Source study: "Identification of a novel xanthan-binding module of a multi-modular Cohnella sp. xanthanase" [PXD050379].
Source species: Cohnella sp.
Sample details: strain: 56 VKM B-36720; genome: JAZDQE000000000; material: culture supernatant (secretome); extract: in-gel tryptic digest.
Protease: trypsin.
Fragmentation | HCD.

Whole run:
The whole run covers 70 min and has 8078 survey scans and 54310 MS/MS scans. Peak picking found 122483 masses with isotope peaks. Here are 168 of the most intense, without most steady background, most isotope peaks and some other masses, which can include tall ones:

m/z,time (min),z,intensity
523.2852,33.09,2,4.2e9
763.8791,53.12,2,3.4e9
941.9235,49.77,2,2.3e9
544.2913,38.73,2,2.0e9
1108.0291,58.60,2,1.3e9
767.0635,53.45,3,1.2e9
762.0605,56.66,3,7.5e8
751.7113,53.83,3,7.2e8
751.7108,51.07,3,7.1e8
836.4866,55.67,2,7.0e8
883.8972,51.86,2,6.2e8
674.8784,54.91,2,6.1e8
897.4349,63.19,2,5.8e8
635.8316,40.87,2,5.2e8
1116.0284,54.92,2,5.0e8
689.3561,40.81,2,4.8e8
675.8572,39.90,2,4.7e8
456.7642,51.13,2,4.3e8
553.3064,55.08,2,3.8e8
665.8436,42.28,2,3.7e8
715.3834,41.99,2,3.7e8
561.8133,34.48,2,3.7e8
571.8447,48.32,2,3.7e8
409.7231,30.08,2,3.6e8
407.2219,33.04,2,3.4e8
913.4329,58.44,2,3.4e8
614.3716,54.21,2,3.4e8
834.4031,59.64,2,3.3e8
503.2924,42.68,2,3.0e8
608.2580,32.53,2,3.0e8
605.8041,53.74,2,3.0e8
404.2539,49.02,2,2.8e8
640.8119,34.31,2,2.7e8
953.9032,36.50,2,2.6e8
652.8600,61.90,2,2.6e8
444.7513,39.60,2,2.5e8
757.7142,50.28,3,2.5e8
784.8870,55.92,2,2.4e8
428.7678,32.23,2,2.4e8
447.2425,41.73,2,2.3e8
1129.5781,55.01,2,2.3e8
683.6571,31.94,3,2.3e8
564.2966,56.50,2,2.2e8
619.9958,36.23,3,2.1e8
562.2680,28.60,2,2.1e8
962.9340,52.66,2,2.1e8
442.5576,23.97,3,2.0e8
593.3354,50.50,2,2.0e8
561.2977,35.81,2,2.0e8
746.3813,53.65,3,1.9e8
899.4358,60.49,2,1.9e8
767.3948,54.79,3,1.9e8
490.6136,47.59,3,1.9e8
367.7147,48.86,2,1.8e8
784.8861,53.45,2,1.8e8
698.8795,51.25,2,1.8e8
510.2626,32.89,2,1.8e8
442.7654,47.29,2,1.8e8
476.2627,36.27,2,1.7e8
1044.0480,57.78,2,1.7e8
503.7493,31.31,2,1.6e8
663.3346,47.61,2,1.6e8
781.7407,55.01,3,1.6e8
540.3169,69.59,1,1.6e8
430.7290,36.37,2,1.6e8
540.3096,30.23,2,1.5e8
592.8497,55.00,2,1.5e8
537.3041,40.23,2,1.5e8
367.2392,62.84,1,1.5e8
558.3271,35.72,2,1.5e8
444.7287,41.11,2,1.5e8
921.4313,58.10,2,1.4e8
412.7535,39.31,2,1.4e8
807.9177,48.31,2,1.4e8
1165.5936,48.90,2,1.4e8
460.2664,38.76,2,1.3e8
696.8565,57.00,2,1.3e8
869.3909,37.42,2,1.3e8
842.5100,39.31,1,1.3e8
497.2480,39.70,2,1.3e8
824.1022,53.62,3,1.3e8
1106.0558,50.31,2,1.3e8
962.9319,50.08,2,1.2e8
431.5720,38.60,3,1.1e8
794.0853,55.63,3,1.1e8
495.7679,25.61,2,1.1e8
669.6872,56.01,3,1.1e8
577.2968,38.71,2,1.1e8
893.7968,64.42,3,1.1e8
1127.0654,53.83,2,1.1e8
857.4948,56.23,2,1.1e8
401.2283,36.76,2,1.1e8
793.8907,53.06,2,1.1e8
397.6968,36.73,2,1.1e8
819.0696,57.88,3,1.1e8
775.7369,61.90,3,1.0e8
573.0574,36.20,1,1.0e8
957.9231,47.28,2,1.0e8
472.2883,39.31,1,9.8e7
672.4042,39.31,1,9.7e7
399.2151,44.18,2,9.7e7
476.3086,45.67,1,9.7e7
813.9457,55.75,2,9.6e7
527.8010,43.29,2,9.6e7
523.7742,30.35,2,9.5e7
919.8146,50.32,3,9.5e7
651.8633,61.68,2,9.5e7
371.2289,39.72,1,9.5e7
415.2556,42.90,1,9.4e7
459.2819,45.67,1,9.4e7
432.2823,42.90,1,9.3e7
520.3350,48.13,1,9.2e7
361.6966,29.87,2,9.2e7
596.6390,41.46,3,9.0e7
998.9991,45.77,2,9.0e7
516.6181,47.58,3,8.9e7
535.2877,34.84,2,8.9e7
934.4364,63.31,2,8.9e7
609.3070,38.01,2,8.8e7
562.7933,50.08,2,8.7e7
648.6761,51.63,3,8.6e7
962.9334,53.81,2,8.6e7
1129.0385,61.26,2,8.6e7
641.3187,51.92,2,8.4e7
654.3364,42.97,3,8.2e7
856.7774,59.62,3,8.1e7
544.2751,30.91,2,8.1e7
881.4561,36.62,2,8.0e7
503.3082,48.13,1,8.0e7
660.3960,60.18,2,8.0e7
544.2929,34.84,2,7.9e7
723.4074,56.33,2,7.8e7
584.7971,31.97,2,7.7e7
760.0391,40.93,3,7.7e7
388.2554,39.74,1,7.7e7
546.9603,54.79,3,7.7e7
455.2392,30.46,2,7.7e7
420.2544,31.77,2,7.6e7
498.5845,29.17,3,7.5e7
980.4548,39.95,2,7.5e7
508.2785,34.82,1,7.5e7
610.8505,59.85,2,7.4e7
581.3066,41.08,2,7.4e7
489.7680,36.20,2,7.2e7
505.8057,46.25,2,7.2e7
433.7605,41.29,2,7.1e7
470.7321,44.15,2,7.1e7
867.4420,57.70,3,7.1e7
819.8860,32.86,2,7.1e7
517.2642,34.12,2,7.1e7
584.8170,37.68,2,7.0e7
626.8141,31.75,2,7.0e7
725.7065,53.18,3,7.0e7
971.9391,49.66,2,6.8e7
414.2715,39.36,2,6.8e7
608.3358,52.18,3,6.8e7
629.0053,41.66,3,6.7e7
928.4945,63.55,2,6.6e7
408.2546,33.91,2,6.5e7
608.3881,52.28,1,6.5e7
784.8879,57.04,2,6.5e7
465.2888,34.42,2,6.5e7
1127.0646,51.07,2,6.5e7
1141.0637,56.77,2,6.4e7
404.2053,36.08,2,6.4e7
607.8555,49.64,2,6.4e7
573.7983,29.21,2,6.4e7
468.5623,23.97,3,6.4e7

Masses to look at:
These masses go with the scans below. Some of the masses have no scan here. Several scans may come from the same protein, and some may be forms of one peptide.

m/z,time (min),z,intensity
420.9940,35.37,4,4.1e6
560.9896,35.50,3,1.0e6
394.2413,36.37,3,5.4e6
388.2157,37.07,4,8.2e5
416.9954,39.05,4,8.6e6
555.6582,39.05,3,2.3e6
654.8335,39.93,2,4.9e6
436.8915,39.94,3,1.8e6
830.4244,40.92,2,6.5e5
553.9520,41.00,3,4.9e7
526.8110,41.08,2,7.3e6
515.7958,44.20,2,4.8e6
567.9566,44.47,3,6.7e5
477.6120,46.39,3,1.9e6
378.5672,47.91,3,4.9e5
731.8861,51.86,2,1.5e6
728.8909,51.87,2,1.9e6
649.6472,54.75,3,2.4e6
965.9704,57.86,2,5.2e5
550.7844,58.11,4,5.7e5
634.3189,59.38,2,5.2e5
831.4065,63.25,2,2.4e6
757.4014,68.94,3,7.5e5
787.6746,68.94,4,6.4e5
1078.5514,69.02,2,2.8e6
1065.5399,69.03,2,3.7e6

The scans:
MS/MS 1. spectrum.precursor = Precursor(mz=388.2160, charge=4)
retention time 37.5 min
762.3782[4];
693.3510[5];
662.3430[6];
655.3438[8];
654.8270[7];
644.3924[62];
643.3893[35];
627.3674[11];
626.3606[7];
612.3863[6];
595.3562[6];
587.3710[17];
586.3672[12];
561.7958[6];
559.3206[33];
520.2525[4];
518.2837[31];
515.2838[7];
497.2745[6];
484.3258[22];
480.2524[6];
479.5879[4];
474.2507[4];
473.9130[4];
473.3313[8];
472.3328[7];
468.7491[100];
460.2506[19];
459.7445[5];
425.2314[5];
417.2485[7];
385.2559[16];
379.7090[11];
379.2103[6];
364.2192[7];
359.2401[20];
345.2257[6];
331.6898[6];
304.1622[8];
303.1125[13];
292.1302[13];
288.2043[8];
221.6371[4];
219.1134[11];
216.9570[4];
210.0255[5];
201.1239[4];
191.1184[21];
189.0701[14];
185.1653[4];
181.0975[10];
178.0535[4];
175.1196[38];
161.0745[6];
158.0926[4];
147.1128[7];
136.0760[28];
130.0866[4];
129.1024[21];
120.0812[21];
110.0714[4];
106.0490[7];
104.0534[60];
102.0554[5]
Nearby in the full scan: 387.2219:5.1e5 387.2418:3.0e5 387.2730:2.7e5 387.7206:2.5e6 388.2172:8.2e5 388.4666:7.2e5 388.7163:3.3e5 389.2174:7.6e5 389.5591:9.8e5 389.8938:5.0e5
Ranking:
1. LKDASVSRFEIER (confidence 99%)
Assigned peaks:
E immonium 102.0554
F immonium 120.0812
y1-NH3 158.0926
y1 175.1196
y2 304.1622
y3 417.2485
y6 2+ 425.2314
y7-H2O 2+ 459.7445
y7 2+ 468.7491
y12 3+ 479.5879
b5-H2O 497.2745
b5 515.2838
y8 2+ 518.2837
int SRFE 520.2525
y9 2+ 561.7958
y11 2+ 654.8270
y5 693.3510

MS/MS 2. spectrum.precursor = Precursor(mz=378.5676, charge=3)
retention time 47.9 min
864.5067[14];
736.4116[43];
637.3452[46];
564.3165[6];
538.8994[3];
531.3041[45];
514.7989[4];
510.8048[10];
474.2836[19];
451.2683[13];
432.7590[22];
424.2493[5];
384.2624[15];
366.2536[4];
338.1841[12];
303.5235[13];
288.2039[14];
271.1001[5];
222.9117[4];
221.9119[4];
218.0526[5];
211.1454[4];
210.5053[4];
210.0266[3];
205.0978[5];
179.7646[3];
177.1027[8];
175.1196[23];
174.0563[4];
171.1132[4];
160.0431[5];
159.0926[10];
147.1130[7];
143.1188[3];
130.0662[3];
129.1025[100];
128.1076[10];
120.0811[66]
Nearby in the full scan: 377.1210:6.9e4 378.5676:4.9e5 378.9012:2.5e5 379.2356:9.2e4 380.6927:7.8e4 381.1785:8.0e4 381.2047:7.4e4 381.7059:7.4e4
Ranking:
1. IGVKVWIYR (confidence 99%)
Assigned peaks:
a2 143.1188
W immonium 159.0926
b2 171.1132
y1 175.1196
y2 338.1841
int GVKV 384.2624
y6-NH3 2+ 424.2493
y6 2+ 432.7590
y3 451.2683
y8 2+ 510.8048
y4 637.3452
y5 736.4116
y6 864.5067

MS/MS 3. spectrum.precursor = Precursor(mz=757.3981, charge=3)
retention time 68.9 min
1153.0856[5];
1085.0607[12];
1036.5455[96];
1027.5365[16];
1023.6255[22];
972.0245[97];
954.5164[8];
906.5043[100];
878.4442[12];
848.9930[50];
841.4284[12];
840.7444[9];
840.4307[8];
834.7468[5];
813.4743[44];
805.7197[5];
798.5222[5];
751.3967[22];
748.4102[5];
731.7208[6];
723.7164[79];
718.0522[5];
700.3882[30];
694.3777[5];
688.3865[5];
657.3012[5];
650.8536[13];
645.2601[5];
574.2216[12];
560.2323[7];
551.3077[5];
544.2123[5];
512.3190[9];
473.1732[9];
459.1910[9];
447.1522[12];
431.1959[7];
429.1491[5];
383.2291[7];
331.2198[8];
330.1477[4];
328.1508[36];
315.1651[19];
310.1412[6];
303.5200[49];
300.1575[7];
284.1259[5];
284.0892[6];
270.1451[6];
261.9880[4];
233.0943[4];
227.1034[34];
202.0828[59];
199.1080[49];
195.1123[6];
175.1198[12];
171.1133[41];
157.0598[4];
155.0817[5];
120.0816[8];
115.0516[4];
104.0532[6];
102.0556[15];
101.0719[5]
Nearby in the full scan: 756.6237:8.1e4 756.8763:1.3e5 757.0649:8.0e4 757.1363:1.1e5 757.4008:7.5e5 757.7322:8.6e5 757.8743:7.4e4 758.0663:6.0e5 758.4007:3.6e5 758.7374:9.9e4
Ranking:
1. TPEMDAILVAESIAQQLERR (confidence 99%)
Assigned peaks:
Q immonium 101.0719
E immonium 102.0556
M immonium 104.0532
a2 171.1133
y1 175.1198
b2 199.1080
int PE 227.1034
a3 300.1575
b3-H2O 310.1412
b3 328.1508
y2 331.2198
a4 431.1959
int EMDA 447.1522
b4 459.1910
int PEMD 473.1732
int PEMDA 544.2123
b5 574.2216
b6 645.2601
y11 2+ 650.8536
y12 2+ 700.3882
y19 3+ 723.7164
y13-NH3 2+ 748.4102
parent-H2O 3+ 751.3967
y14 2+ 813.4743
y15 2+ 848.9930
y16 2+ 906.5043
y17 2+ 972.0245
y18-H2O 2+ 1027.5365
y18 2+ 1036.5455
y19 2+ 1085.0607

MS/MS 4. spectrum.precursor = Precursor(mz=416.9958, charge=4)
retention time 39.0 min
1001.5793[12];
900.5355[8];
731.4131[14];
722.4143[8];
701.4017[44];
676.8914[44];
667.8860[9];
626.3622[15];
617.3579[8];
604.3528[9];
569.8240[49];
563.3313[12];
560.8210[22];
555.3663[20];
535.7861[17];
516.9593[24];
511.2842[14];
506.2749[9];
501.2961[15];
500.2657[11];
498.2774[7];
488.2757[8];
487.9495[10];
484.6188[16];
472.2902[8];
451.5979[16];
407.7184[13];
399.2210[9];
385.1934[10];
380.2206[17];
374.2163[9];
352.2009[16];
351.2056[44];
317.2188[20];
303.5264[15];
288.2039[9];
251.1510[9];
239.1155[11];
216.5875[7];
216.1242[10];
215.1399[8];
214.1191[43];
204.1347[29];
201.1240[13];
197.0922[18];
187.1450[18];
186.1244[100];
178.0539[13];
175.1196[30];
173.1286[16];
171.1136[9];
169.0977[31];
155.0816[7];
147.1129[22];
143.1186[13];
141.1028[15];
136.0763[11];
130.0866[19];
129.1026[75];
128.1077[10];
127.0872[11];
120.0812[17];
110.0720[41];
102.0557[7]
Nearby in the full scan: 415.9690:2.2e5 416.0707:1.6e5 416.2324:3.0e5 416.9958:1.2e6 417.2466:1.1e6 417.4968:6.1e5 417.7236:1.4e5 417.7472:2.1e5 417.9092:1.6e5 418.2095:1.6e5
Ranking:
1. VNVTIHTAKPGMVIGK (confidence 99%)
Assigned peaks:
H immonium 110.0720
int PG-CO 127.0872
y1-H2O 129.1026
y1-NH3 130.0866
int IG-CO 143.1186
y1 147.1129
int PG 155.0816
int IG 171.1136
int VT-CO 173.1286
a2 186.1244
int TI-CO 187.1450
b2-NH3 197.0922
int VT 201.1240
y2 204.1347
b2 214.1191
int TI 215.1399
int HT 239.1155
int IH 251.1510
y3 317.2188
y7 2+ 351.2056
int TIH 352.2009
b7-H2O 2+ 374.2163
y11 3+ 380.2206
int PGMV 385.1934
y13 3+ 451.5979
y14 3+ 484.6188
b14 3+ 487.9495
int PGMVI 498.2774
y10 2+ 501.2961
y11-H2O 2+ 560.8210
y11 2+ 569.8240
y6 604.3528
y12-H2O 2+ 617.3579
y12 2+ 626.3622
y13-H2O 2+ 667.8860
y13 2+ 676.8914
y7 701.4017
b14-H2O 2+ 722.4143
b14 2+ 731.4131
y9 900.5355
y10 1001.5793

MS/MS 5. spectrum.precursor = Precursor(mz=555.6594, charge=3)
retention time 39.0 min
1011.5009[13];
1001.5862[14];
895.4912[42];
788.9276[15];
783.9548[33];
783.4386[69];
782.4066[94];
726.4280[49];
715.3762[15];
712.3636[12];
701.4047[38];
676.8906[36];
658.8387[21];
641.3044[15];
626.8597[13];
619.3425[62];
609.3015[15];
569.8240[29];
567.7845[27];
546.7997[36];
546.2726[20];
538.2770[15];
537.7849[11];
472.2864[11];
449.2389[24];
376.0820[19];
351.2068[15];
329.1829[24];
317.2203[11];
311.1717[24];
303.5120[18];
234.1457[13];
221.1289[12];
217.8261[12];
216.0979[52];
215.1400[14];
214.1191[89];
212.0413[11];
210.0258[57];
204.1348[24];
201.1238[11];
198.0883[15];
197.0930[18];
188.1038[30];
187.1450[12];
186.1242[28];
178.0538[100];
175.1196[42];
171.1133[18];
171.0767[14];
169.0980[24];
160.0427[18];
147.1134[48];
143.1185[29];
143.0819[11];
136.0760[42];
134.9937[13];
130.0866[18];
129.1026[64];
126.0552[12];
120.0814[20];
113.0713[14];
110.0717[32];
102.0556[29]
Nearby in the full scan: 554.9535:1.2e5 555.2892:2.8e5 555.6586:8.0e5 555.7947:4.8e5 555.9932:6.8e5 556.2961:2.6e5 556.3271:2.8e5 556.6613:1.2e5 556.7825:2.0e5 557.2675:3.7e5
The same neutral mass as scan 4, at another charge and at about the same time. Shared peaks include scan 4's y1, y2, y3, y7, y7 2+, y10, y11 2+ and y13 2+.
Ranking:
1. VNVTIHTAKPGMVIGK (confidence 99%)
Assigned peaks:
H immonium 110.0717
y1-H2O 129.1026
y1-NH3 130.0866
y1 147.1134
a2 186.1242
b2-NH3 197.0930
y2 204.1348
b2 214.1191
y3 317.2203
y7 2+ 351.2068
y11 2+ 569.8240
y13 2+ 676.8906
y7 701.4047
y14 2+ 726.4280
y15 2+ 783.4386
y10 1001.5862

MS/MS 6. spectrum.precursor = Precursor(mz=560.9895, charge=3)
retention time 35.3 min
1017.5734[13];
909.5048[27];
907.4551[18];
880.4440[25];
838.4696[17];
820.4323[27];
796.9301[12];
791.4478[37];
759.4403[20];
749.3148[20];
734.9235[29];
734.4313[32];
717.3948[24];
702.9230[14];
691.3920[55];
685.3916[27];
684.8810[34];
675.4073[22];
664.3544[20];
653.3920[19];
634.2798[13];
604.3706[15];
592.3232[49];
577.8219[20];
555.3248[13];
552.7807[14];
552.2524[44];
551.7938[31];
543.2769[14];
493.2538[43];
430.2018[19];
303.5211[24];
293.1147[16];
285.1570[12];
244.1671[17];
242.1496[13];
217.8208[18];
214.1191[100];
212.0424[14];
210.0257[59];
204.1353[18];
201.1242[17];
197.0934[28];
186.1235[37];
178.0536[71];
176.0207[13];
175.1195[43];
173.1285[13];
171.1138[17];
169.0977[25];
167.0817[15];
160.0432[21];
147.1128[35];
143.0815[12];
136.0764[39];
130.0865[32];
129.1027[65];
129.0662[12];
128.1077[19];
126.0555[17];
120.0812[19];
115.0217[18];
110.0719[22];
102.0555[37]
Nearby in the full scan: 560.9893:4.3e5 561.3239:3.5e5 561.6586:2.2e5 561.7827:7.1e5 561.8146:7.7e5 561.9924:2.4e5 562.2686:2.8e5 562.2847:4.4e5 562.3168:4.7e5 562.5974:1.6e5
Against scan 5, the neutral mass is about 15.99 Da heavier. The peaks in common include scan 5's b2, y1 and y2. Moved by the same mass, divided by the ion's charge: scan 5's y7 to 717.3948, y10 to 1017.5734, y11 2+ to 577.8219, y13 2+ to 684.8810, y14 2+ to 734.4313.
Ranking:
1. VNVTIHTAKPGM(ox)VIGK (confidence 98%)
Assigned peaks:
H immonium 110.0719
y1-H2O 129.1027
y1-NH3 130.0865
y1 147.1128
a2 186.1235
b2-NH3 197.0934
y2 204.1353
b2 214.1191
y11 2+ 577.8219
y13 2+ 684.8810
y7 717.3948
y14 2+ 734.4313
y15-CH4SO 2+ 759.4403
y15 2+ 791.4478
y10 1017.5734

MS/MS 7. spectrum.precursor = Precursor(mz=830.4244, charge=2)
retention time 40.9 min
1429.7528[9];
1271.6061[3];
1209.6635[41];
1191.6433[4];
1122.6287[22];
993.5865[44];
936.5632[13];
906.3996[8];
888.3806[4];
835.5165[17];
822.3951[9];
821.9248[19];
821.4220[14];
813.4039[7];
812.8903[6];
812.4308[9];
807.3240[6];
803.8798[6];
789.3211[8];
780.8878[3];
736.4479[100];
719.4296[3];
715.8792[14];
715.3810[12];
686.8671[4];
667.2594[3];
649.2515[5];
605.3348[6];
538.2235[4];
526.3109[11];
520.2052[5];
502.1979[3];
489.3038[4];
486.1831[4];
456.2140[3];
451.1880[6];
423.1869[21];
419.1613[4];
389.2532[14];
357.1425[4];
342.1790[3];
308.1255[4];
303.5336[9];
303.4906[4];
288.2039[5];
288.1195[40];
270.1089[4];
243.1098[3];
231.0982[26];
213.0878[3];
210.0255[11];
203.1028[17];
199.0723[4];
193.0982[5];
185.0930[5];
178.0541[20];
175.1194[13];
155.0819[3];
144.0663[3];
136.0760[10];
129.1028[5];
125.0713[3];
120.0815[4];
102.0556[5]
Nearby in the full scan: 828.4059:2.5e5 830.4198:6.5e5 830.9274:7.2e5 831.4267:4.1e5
Ranking:
1. TEGYSEGTVPLHTLR (confidence 99%)
Assigned peaks:
E immonium 102.0556
Y immonium 136.0760
y1 175.1194
a2 203.1028
b2-H2O 213.0878
b2 231.0982
b3-H2O 270.1089
b3 288.1195
y2 288.2039
int GYS 308.1255
y3 389.2532
a4 423.1869
b4 451.1880
b5-H2O 520.2052
y4 526.3109
y11 2+ 605.3348
b6-H2O 649.2515
b6 667.2594
y12 2+ 686.8671
y13 2+ 715.3810
y13 2+ isotope 715.8792
y6 736.4479
b8-H2O 807.3240
parent-H2O 2+ 821.4220
parent-H2O 2+ isotope 821.9248
y7 835.5165
y8 936.5632
y9 993.5865
y10 1122.6287
y11-H2O 1191.6433
y11 1209.6635
y13 1429.7528

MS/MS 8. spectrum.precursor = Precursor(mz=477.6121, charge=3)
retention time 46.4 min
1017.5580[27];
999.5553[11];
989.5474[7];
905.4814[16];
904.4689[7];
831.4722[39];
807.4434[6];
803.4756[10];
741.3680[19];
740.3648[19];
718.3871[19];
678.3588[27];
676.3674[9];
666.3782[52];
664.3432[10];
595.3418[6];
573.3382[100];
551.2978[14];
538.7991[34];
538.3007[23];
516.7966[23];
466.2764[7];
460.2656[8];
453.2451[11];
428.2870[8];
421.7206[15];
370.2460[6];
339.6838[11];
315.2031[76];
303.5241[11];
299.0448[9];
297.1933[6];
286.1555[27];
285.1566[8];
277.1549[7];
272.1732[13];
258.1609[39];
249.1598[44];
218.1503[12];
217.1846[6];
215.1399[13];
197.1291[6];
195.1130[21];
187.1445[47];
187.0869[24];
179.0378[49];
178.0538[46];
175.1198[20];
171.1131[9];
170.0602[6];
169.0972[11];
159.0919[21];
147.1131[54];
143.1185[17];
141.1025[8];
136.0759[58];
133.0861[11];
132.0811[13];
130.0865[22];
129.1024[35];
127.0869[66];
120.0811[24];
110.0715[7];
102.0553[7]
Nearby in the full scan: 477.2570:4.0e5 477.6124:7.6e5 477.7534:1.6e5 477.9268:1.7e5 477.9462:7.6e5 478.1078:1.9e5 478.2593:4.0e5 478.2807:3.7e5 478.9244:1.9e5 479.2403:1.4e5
Ranking:
1. VWIYRGEVLPAK (confidence 99%)
Assigned peaks:
E immonium 102.0553
y1-H2O 129.1024
y1-NH3 130.0865
Y immonium 136.0759
y1 147.1131
W immonium 159.0919
y2 218.1503
a2 258.1609
b2 286.1555
y3-H2O 297.1933
y3 315.2031
y4 428.2870
y9 2+ 516.7966
y10 2+ 573.3382
y11 2+ 666.3782
b7 904.4689

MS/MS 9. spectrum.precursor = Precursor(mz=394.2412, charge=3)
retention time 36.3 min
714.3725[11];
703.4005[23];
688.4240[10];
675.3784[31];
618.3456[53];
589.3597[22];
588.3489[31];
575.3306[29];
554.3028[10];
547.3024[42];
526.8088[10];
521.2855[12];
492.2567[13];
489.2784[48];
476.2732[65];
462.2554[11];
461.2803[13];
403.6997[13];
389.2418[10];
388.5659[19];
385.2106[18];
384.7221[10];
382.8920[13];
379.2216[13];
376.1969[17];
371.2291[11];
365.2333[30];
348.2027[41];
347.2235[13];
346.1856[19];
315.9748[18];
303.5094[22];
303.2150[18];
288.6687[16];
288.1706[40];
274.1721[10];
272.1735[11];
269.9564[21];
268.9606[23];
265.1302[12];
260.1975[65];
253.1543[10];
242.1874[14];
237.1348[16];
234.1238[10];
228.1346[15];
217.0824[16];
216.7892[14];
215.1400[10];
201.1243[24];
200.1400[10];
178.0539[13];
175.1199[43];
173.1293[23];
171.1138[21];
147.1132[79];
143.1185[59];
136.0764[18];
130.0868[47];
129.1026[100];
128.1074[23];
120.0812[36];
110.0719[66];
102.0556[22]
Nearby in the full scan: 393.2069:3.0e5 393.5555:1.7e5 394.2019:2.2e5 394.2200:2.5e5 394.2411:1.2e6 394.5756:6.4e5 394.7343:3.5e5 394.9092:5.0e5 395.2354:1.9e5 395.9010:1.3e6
Ranking:
1. KVHINISEIK (confidence 99%)
Assigned peaks:
E immonium 102.0556
H immonium 110.0719
y1-H2O 129.1026
y1-NH3 130.0868
y1 147.1132
y2-H2O 242.1874
y2 260.1975
b5-NH3 2+ 288.1706
b3-H2O 347.2235
b3-NH3 348.2027
b3 365.2333
y3-H2O 371.2291
parent-NH3 3+ 388.5659
y3 389.2418
y4 476.2732
y9 2+ 526.8088
b5-NH3 575.3306
y5 589.3597
b6-NH3 688.4240
y6 703.4005

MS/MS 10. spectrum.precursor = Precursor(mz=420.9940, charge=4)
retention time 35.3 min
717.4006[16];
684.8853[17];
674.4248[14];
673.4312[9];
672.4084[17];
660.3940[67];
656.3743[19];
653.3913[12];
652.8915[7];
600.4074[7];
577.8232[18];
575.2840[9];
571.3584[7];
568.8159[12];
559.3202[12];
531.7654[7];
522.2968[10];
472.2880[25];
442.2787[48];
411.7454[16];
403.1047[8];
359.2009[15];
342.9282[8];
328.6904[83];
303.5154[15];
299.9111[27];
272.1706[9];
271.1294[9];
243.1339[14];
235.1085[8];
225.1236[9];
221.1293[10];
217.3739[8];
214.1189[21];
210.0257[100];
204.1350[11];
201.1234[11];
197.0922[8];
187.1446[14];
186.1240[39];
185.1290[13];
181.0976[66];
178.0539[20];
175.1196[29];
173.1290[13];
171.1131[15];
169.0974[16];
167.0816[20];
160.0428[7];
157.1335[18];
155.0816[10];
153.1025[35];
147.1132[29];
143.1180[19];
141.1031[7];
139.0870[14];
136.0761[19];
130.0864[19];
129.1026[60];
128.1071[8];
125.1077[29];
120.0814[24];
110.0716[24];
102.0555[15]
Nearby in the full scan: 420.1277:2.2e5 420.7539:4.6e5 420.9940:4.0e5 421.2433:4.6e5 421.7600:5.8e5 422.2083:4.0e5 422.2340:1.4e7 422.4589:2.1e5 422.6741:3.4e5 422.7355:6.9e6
The same neutral mass as scan 6, at another charge and at about the same time. Recurring here: that scan's b2, y1, y2, y7, y11 2+ and y13 2+.
Ranking:
1. VNVTIHTAKPGM(ox)VIGK (confidence 90%)
Assigned peaks:
H immonium 110.0716
y1-H2O 129.1026
y1-NH3 130.0864
y1 147.1132
a2 186.1240
b2-NH3 197.0922
y2 204.1350
b2 214.1189
y7 2+ 359.2009
y11-H2O 2+ 568.8159
y11 2+ 577.8232
y13-CH4SO 2+ 652.8915
y13 2+ 684.8853
y7 717.4006

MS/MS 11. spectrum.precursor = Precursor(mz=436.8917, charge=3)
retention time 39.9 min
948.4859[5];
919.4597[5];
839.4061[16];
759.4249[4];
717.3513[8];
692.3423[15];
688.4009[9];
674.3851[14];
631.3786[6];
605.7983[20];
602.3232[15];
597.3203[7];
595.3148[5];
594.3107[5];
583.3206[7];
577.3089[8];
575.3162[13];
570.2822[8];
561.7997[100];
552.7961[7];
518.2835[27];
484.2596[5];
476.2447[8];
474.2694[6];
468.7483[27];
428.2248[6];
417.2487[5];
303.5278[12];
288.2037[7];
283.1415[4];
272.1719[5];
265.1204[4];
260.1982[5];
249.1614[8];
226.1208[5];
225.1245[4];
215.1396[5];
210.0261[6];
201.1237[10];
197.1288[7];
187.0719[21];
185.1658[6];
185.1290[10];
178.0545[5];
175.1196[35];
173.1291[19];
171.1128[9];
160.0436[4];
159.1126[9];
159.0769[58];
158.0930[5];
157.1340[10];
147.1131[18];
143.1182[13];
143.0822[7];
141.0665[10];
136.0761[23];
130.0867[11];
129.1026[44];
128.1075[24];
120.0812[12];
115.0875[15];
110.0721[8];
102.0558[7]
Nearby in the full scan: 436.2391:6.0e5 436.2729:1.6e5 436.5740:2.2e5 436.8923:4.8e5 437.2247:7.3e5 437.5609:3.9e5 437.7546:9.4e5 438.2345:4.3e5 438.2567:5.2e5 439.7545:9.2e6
Relative to scan 1, the neutral mass is about 241.18 Da lighter. The peaks in common include scan 1's y1, y3, y7 2+, y8 2+ and y9 2+.
Ranking:
1. DASVSRFEIER (confidence 99%)
Assigned peaks:
E immonium 102.0558
F immonium 120.0812
y1-NH3 158.0930
a2 159.0769
y1 175.1196
b2 187.0719
y3 417.2487
y7 2+ 468.7483
y8 2+ 518.2835
y9-H2O 2+ 552.7961
y9 2+ 561.7997
y10 2+ 597.3203
y7-NH3 919.4597

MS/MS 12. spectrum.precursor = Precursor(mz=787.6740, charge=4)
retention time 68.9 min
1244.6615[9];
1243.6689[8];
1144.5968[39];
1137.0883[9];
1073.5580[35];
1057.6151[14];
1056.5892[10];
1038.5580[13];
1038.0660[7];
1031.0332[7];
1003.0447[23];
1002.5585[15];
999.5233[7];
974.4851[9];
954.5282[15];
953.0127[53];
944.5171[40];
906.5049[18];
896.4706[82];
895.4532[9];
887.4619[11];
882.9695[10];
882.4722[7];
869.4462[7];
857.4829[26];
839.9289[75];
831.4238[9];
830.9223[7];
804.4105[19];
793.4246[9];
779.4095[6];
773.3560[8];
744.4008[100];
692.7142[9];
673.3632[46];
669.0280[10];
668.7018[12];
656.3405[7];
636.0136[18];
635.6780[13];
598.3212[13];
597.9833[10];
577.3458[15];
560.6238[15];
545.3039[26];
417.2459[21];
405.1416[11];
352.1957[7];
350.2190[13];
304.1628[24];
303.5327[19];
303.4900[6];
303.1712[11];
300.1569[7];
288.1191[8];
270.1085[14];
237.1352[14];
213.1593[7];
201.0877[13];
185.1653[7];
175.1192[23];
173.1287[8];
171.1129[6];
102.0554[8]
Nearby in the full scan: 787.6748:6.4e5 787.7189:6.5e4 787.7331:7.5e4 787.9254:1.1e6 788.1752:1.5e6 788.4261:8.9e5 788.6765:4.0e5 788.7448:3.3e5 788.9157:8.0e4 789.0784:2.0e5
Ranking:
1. VHINISEIKTPEMDAILVAESIAQQLER (confidence 99%)
Assigned peaks:
E immonium 102.0554
int VA 171.1129
y1 175.1192
int LV-CO 185.1653
int AE 201.0877
int LV 213.1593
b2 237.1352
int AES-H2O 270.1085
int AES 288.1191
int DAI 300.1569
y2 304.1628
b3 350.2190
y3 417.2459
y4 545.3039
b5 577.3458
b16 3+ 597.9833
b16 3+ isotope 598.3212
b17 3+ 635.6780
b17 3+ isotope 636.0136
y5-NH3 656.3405
b18 3+ 668.7018
y5 673.3632
y6 744.4008
b7 793.4246
b14 2+ 804.4105
b15-H2O 2+ 830.9223
b15-H2O 2+ isotope 831.4238
b15 2+ 839.9289
y7 857.4829
b16-H2O 2+ 887.4619
b16 2+ 896.4706
b8 906.5049
y8 944.5171
b17 2+ 953.0127
b19 2+ 1038.0660
y9 1073.5580
b21-H2O 2+ 1137.0883
y10 1144.5968
y11 1243.6689
y11 isotope 1244.6615

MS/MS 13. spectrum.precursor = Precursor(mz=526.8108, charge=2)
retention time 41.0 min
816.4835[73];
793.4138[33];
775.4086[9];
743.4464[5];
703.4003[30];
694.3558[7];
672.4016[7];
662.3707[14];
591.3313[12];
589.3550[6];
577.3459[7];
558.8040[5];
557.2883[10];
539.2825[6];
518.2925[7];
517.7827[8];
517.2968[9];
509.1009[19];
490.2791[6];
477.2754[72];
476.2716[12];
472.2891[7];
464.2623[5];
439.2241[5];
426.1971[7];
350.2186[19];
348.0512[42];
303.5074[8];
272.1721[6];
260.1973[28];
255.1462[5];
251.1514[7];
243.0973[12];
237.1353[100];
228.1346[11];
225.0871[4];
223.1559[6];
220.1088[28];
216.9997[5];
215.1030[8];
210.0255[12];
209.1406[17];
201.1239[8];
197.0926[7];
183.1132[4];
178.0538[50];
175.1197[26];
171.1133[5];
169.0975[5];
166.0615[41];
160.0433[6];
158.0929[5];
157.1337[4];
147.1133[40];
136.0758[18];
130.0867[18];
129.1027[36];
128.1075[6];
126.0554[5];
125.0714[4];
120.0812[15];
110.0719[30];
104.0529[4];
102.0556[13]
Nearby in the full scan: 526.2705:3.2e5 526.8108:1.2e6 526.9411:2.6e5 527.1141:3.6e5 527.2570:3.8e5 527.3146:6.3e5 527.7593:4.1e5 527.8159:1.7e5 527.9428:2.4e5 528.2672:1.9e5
Compared with scan 9, the neutral mass is about 128.09 Da lighter. Shared peaks include scan 9's y1, y2, y4, y5 and y6. Shifted by that mass: that scan's b3 to 237.1353 (b2 here).
Ranking:
1. VHINISEIK (confidence 99%)
Assigned peaks:
E immonium 102.0556
H immonium 110.0719
y1-H2O 129.1027
y1-NH3 130.0867
y1 147.1133
int IS-H2O 183.1132
int IS 201.1239
a2 209.1406
int HI-CO 223.1559
int IN 228.1346
b2 237.1353
int HI 251.1514
y2 260.1973
b3 350.2186
b4 464.2623
y4 476.2716
y8 2+ 477.2754
parent-NH3 2+ 518.2925
b5 577.3459
y5 589.3550
y6 703.4003
b7-H2O 775.4086
b7 793.4138
y7 816.4835

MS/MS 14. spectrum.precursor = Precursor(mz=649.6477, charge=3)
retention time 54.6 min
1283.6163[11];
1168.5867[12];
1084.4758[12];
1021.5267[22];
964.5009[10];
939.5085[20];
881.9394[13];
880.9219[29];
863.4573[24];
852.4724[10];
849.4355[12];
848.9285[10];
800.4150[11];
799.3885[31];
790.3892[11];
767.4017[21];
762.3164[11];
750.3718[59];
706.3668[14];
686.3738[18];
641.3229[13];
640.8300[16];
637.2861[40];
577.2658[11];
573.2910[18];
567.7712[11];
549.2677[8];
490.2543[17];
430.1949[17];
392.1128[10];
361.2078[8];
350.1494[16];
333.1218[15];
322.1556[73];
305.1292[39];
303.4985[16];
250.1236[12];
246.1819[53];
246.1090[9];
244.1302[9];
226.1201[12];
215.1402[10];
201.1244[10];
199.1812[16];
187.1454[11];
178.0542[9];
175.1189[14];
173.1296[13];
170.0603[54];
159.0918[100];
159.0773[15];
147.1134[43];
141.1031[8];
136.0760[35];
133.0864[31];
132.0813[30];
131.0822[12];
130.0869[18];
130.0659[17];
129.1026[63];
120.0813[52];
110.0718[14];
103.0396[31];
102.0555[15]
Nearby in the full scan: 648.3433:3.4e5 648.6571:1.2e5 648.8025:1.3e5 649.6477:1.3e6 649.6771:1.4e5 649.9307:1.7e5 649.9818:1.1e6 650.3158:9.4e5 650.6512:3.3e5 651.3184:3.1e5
Ranking:
1. WYADKDFGTLLM(ox)EDVK (confidence 99%)
Assigned peaks:
E immonium 102.0555
F immonium 120.0813
y1-H2O 129.1026
y1-NH3 130.0869
int GT-CO 131.0822
Y immonium 136.0760
y1 147.1134
int GT 159.0773
W immonium 159.0918
int TL-CO 187.1454
int TL 215.1402
int DK 244.1302
y2 246.1819
a2 322.1556
b2 350.1494
y3 361.2078
int M(ox)ED 392.1128
int ADKD 430.1949
y4 490.2543
y5-CH4SO 573.2910
y5 637.2861
y6-CH4SO 686.3738
y12 2+ 706.3668
y6 750.3718
b6-NH3 762.3164
y14-H2O 2+ 790.3892
y14 2+ 799.3885
y15-CH4SO 2+ 848.9285
y15-CH4SO 2+ isotope 849.4355
y7 863.4573
y15 2+ 880.9219
y8 964.5009
y9 1021.5267
b9 1084.4758
y10 1168.5867
y11 1283.6163

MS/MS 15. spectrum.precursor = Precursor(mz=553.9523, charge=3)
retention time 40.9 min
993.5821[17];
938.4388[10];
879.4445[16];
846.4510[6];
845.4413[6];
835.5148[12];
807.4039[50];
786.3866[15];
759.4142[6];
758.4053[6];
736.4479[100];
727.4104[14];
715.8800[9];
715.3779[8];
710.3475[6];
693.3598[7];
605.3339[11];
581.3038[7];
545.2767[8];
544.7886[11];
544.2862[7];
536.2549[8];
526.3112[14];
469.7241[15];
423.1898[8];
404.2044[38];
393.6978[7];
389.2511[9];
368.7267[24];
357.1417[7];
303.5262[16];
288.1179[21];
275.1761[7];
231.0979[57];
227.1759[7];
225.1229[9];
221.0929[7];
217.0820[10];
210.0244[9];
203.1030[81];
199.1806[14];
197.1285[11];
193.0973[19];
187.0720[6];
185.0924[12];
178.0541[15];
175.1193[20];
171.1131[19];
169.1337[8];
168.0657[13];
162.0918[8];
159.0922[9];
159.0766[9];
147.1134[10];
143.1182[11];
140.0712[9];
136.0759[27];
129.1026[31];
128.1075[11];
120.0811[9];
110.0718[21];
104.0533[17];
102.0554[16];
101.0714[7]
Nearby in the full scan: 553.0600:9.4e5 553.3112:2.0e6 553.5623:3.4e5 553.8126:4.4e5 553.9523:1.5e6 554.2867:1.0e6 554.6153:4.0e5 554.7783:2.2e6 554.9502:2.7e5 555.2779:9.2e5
Same neutral mass as scan 7, in a different charge state and at about the same time. Shared peaks include that scan's y1, y3, y4, y6, y7, y9, y11 2+ and y13 2+.
Ranking:
1. TEGYSEGTVPLHTLR (confidence 99%)
Assigned peaks:
E immonium 102.0554
H immonium 110.0718
Y immonium 136.0759
int GT 159.0766
int VP-CO 169.1337
y1 175.1193
int EG 187.0720
int GY-CO 193.0973
int VP 197.1285
a2 203.1030
int SE 217.0820
int GY 221.0929
b2 231.0979
b3 288.1179
y6 2+ 368.7267
y3 389.2511
y4 526.3112
y11 2+ 605.3339
y13 2+ 715.3779
y13 2+ isotope 715.8800
y6 736.4479
y7 835.5148
y9 993.5821

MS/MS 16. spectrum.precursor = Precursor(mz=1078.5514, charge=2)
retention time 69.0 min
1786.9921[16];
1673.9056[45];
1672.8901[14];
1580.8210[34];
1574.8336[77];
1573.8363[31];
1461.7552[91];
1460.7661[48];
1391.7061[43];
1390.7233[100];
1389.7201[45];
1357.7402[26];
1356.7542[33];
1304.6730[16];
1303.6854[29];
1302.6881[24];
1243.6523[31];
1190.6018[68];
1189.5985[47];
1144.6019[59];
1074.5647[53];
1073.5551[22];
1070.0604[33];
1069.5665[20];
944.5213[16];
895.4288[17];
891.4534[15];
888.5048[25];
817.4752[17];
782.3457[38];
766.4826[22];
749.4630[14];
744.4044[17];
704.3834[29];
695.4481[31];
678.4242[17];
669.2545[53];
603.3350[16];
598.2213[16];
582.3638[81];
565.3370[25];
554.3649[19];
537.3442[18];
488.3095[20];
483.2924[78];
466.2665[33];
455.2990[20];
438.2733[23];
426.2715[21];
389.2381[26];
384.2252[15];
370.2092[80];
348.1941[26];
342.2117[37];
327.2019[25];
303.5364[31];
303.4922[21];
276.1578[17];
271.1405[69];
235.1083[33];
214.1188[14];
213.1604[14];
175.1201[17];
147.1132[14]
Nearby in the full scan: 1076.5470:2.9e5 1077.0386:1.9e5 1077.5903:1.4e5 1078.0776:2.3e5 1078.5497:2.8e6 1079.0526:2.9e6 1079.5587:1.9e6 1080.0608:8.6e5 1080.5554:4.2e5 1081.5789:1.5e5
Ranking: not identified

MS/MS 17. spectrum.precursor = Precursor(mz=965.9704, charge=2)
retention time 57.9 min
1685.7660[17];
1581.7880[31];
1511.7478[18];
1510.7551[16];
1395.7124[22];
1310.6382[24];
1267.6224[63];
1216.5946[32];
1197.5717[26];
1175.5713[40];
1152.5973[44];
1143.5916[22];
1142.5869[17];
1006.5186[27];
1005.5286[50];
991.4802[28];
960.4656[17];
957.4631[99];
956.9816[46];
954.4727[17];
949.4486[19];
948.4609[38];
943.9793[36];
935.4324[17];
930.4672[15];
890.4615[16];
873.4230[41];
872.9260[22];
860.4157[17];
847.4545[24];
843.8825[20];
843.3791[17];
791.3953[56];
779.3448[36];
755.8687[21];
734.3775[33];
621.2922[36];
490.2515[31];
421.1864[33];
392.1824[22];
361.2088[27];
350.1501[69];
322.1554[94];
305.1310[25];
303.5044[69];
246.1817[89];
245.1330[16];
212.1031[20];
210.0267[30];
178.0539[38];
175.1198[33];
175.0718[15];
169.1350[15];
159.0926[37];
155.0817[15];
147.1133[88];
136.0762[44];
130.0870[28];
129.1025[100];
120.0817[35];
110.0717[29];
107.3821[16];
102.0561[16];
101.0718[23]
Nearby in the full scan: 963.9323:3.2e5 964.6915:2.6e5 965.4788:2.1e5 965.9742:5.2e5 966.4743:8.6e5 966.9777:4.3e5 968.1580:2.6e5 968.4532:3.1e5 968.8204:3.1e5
Relative to scan 14, the neutral mass is about 16.00 Da lighter. Recurring here: scan 14's b2, y1, y2, y3 and y4. Shifted by that mass: that scan's y5 to 621.2922, y6 to 734.3775, y7 to 847.4545, y9 to 1005.5286, y10 to 1152.5973.
Ranking:
1. WYADKDFGTLLMEDVK (confidence 99%)
Assigned peaks:
E immonium 102.0561
F immonium 120.0817
y1-H2O 129.1025
y1-NH3 130.0870
Y immonium 136.0762
y1 147.1133
W immonium 159.0926
int LM 245.1330
y2 246.1817
a2 322.1554
b2 350.1501
y3 361.2088
b3 421.1864
y4 490.2515
y5 621.2922
y6 734.3775
y13 2+ 755.8687
b6 779.3448
y14 2+ 791.3953
b14 2+ 843.3791
b14 2+ isotope 843.8825
y7 847.4545
y15 2+ 872.9260
y15 2+ isotope 873.4230
parent-NH3 2+ 957.4631
y9 1005.5286
y10 1152.5973
b10 1197.5717
y11 1267.6224
b11 1310.6382
y12 1395.7124
y13 1510.7551
y13 isotope 1511.7478
y14 1581.7880
b14 1685.7660

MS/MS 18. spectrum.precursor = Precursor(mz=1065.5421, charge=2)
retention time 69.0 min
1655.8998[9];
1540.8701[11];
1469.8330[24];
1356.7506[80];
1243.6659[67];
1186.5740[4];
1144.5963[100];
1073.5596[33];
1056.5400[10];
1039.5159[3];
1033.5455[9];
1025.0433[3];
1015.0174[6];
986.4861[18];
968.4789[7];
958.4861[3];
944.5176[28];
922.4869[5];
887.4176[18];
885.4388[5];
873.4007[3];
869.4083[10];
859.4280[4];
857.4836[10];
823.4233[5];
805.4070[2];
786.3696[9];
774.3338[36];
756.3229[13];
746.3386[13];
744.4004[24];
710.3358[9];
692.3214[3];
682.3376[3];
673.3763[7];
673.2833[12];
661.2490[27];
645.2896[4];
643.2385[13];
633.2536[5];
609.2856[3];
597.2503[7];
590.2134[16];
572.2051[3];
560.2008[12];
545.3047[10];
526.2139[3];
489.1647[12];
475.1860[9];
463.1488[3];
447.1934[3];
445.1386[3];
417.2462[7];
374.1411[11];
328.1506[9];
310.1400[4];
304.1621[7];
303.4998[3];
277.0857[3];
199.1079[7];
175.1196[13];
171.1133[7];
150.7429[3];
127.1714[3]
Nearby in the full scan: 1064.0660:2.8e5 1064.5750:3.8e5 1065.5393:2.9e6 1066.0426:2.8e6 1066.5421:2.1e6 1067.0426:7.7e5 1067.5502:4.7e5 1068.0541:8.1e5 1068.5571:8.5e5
Relative to scan 3, this peptide measures about 140.10 Da lighter. The peaks in common include scan 3's b2, b3 and y1. Moved by the same mass, divided by the ion's charge: that scan's y19 2+ to 1015.0174 (y18 2+ here).
Ranking:
1. TPEM(ox)DAILVAESIAQQLER (confidence 99%)
Assigned peaks:
a2 171.1133
y1 175.1196
b2 199.1079
int EM(ox) 277.0857
y2 304.1621
b3-H2O 310.1400
b3 328.1506
int PEM(ox) 374.1411
y3 417.2462
a4 447.1934
int EM(ox)DA 463.1488
b4 475.1860
int PEM(ox)D 489.1647
b5-CH4SO 526.2139
y4 545.3047
int PEM(ox)DA 560.2008
b5-H2O 572.2051
b5 590.2134
b6-CH4SO 597.2503
a6 633.2536
b6-H2O 643.2385
b6 661.2490
int PEM(ox)DAI 673.2833
b7-CH4SO 710.3358
y6 744.4004
a7 746.3386
b7-H2O 756.3229
b7 774.3338
b8-CH4SO 823.4233
y7 857.4836
a8 859.4280
b8-H2O 869.4083
b8 887.4176
b9-CH4SO 922.4869
y8 944.5176
a9 958.4861
b9-H2O 968.4789
b9 986.4861
y18 2+ 1015.0174
parent-CH4SO 2+ 1033.5455
b10-H2O 1039.5159
parent-H2O 2+ 1056.5400
y9 1073.5596
y10 1144.5963
b11 1186.5740
y11 1243.6659
y12 1356.7506
y13 1469.8330
y14 1540.8701
y15 1655.8998

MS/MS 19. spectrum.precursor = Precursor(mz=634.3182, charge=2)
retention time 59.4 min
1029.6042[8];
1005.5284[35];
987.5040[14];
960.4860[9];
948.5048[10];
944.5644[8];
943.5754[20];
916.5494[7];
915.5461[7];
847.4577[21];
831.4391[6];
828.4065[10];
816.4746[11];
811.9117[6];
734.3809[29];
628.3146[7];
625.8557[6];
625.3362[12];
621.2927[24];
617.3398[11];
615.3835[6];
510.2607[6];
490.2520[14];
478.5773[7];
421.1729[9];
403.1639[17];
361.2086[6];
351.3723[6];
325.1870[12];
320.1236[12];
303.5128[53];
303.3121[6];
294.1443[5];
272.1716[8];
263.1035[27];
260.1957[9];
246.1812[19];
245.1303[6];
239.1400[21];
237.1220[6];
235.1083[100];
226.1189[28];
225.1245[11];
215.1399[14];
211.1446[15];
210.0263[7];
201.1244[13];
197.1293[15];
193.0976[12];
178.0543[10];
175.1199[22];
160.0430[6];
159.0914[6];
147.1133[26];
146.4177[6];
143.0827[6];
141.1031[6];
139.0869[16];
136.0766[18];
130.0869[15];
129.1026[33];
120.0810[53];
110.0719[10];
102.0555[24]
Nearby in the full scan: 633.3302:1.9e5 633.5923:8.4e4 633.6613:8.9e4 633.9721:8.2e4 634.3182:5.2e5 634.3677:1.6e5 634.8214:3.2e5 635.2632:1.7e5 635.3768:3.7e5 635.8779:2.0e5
Relative to scan 17, this peptide measures about 663.30 Da lighter. Shared peaks include that scan's y1, y2, y3, y4, y5, y6, y7 and y9.
Ranking:
1. DFGTLLMEDVK (confidence 99%)
Assigned peaks:
E immonium 102.0555
F immonium 120.0810
y1-H2O 129.1026
y1-NH3 130.0869
y1 147.1133
int TL-H2O 197.1293
int TL 215.1399
a2 235.1083
int LM 245.1303
y2 246.1812
b2 263.1035
b3 320.1236
y3 361.2086
b4-H2O 403.1639
b4 421.1729
y4 490.2520
y5 621.2927
y6 734.3809
y7 847.4577
y8 948.5048
y9 1005.5284

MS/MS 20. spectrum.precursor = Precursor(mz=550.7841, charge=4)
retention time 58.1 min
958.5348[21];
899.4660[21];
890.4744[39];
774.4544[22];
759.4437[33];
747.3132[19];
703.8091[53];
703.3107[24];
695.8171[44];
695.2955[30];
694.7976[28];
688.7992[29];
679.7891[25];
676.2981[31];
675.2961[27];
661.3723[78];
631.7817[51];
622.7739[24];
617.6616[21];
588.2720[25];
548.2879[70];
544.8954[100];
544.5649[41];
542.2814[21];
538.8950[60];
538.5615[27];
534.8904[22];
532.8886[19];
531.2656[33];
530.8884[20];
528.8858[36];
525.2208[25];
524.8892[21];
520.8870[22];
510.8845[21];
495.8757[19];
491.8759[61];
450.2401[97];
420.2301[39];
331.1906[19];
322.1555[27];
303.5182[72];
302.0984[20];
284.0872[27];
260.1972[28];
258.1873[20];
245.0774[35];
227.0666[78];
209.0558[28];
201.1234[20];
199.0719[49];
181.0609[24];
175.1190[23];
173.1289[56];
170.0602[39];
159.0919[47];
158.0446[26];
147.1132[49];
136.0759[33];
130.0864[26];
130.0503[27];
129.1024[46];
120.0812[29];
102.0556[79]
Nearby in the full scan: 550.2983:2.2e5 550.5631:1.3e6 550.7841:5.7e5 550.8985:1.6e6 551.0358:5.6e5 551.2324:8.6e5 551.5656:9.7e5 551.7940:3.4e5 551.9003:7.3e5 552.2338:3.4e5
Ranking:
1. WYADKDFGTLLMEDVKIR (confidence 90%)
Assigned peaks:
E immonium 102.0556
F immonium 120.0812
Y immonium 136.0759
W immonium 159.0919
y1 175.1190
y4 2+ 258.1873
a2 322.1555
y16 3+ 617.6616
y6 759.4437
y7 890.4744

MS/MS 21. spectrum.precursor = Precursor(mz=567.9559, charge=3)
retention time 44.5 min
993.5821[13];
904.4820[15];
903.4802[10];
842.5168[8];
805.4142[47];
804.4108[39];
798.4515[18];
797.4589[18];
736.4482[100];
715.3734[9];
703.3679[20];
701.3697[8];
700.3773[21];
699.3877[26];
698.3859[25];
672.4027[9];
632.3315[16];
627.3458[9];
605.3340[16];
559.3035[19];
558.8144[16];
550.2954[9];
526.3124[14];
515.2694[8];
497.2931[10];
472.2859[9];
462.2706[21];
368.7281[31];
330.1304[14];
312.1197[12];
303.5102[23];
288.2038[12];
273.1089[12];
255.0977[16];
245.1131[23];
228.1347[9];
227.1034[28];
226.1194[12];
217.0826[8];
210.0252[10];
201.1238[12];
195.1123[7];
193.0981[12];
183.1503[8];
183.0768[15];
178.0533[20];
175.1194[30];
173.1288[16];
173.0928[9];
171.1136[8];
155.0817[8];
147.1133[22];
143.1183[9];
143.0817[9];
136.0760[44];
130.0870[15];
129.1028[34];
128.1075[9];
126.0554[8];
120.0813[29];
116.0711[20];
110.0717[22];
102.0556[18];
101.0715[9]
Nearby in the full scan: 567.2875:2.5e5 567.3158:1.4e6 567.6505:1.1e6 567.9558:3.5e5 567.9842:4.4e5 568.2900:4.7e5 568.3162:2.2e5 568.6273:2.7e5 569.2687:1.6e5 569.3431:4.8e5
Compared with scan 15, this peptide measures about 42.01 Da heavier. The peaks in common include scan 15's y1, y4, y6, y6 2+, y9, y11 2+ and y13 2+. Shifted by that mass: scan 15's b2 to 273.1089, b3 to 330.1304.
Ranking:
1. (ac)-TEGYSEGTVPLHTLR (confidence 85%)
Assigned peaks:
E immonium 102.0556
H immonium 110.0717
a1 116.0711
Y immonium 136.0760
y1 175.1194
a2 245.1131
b2-H2O 255.0977
b2 273.1089
y2 288.2038
b3-H2O 312.1197
b3 330.1304
y6 2+ 368.7281
y9 2+ 497.2931
y4 526.3124
y11 2+ 605.3340
y13 2+ 715.3734
y6 736.4482
y9 993.5821

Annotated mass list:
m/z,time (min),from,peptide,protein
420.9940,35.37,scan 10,VNVTIHTAKPGM(ox)VIGK,rpsC
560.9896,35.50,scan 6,VNVTIHTAKPGM(ox)VIGK,rpsC
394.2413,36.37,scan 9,KVHINISEIK,rpsC
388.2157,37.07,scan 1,LKDASVSRFEIER,rpsC
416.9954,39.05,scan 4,VNVTIHTAKPGMVIGK,rpsC
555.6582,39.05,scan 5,VNVTIHTAKPGMVIGK,rpsC
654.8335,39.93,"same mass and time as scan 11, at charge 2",DASVSRFEIER,rpsC
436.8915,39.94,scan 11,DASVSRFEIER,rpsC
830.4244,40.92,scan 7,TEGYSEGTVPLHTLR,rpsC
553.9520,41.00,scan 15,TEGYSEGTVPLHTLR,rpsC
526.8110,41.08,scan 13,VHINISEIK,rpsC
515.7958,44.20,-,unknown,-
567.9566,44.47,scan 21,(ac)-TEGYSEGTVPLHTLR,rpsC
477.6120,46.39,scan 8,VWIYRGEVLPAK,rpsC
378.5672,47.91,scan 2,IGVKVWIYR,rpsC
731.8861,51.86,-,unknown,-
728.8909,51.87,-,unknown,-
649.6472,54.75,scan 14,WYADKDFGTLLM(ox)EDVK,rpsC
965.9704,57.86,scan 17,WYADKDFGTLLMEDVK,rpsC
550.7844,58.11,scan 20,WYADKDFGTLLMEDVKIR,rpsC
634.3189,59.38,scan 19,DFGTLLMEDVK,rpsC
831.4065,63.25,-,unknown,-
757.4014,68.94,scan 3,TPEMDAILVAESIAQQLERR,rpsC
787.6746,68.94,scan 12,VHINISEIKTPEMDAILVAESIAQQLER,rpsC
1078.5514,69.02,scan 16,unknown,-
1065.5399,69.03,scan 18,TPEM(ox)DAILVAESIAQQLER,rpsC

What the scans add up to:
- Scans 1, 2, 3, 4, 5, 6, 7, 8, 9, 10, 11, 12, 13, 14, 15, 17, 18, 19, 20 and 21: 14 peptides of Small ribosomal subunit protein uS3 (rpsC, A0ABT6T9Z9, Cohnella hashimotonis). These scans cover residues 22-39, 46-58, 63-78, 98-127, 165-179 and 196-211 of its 222 residues.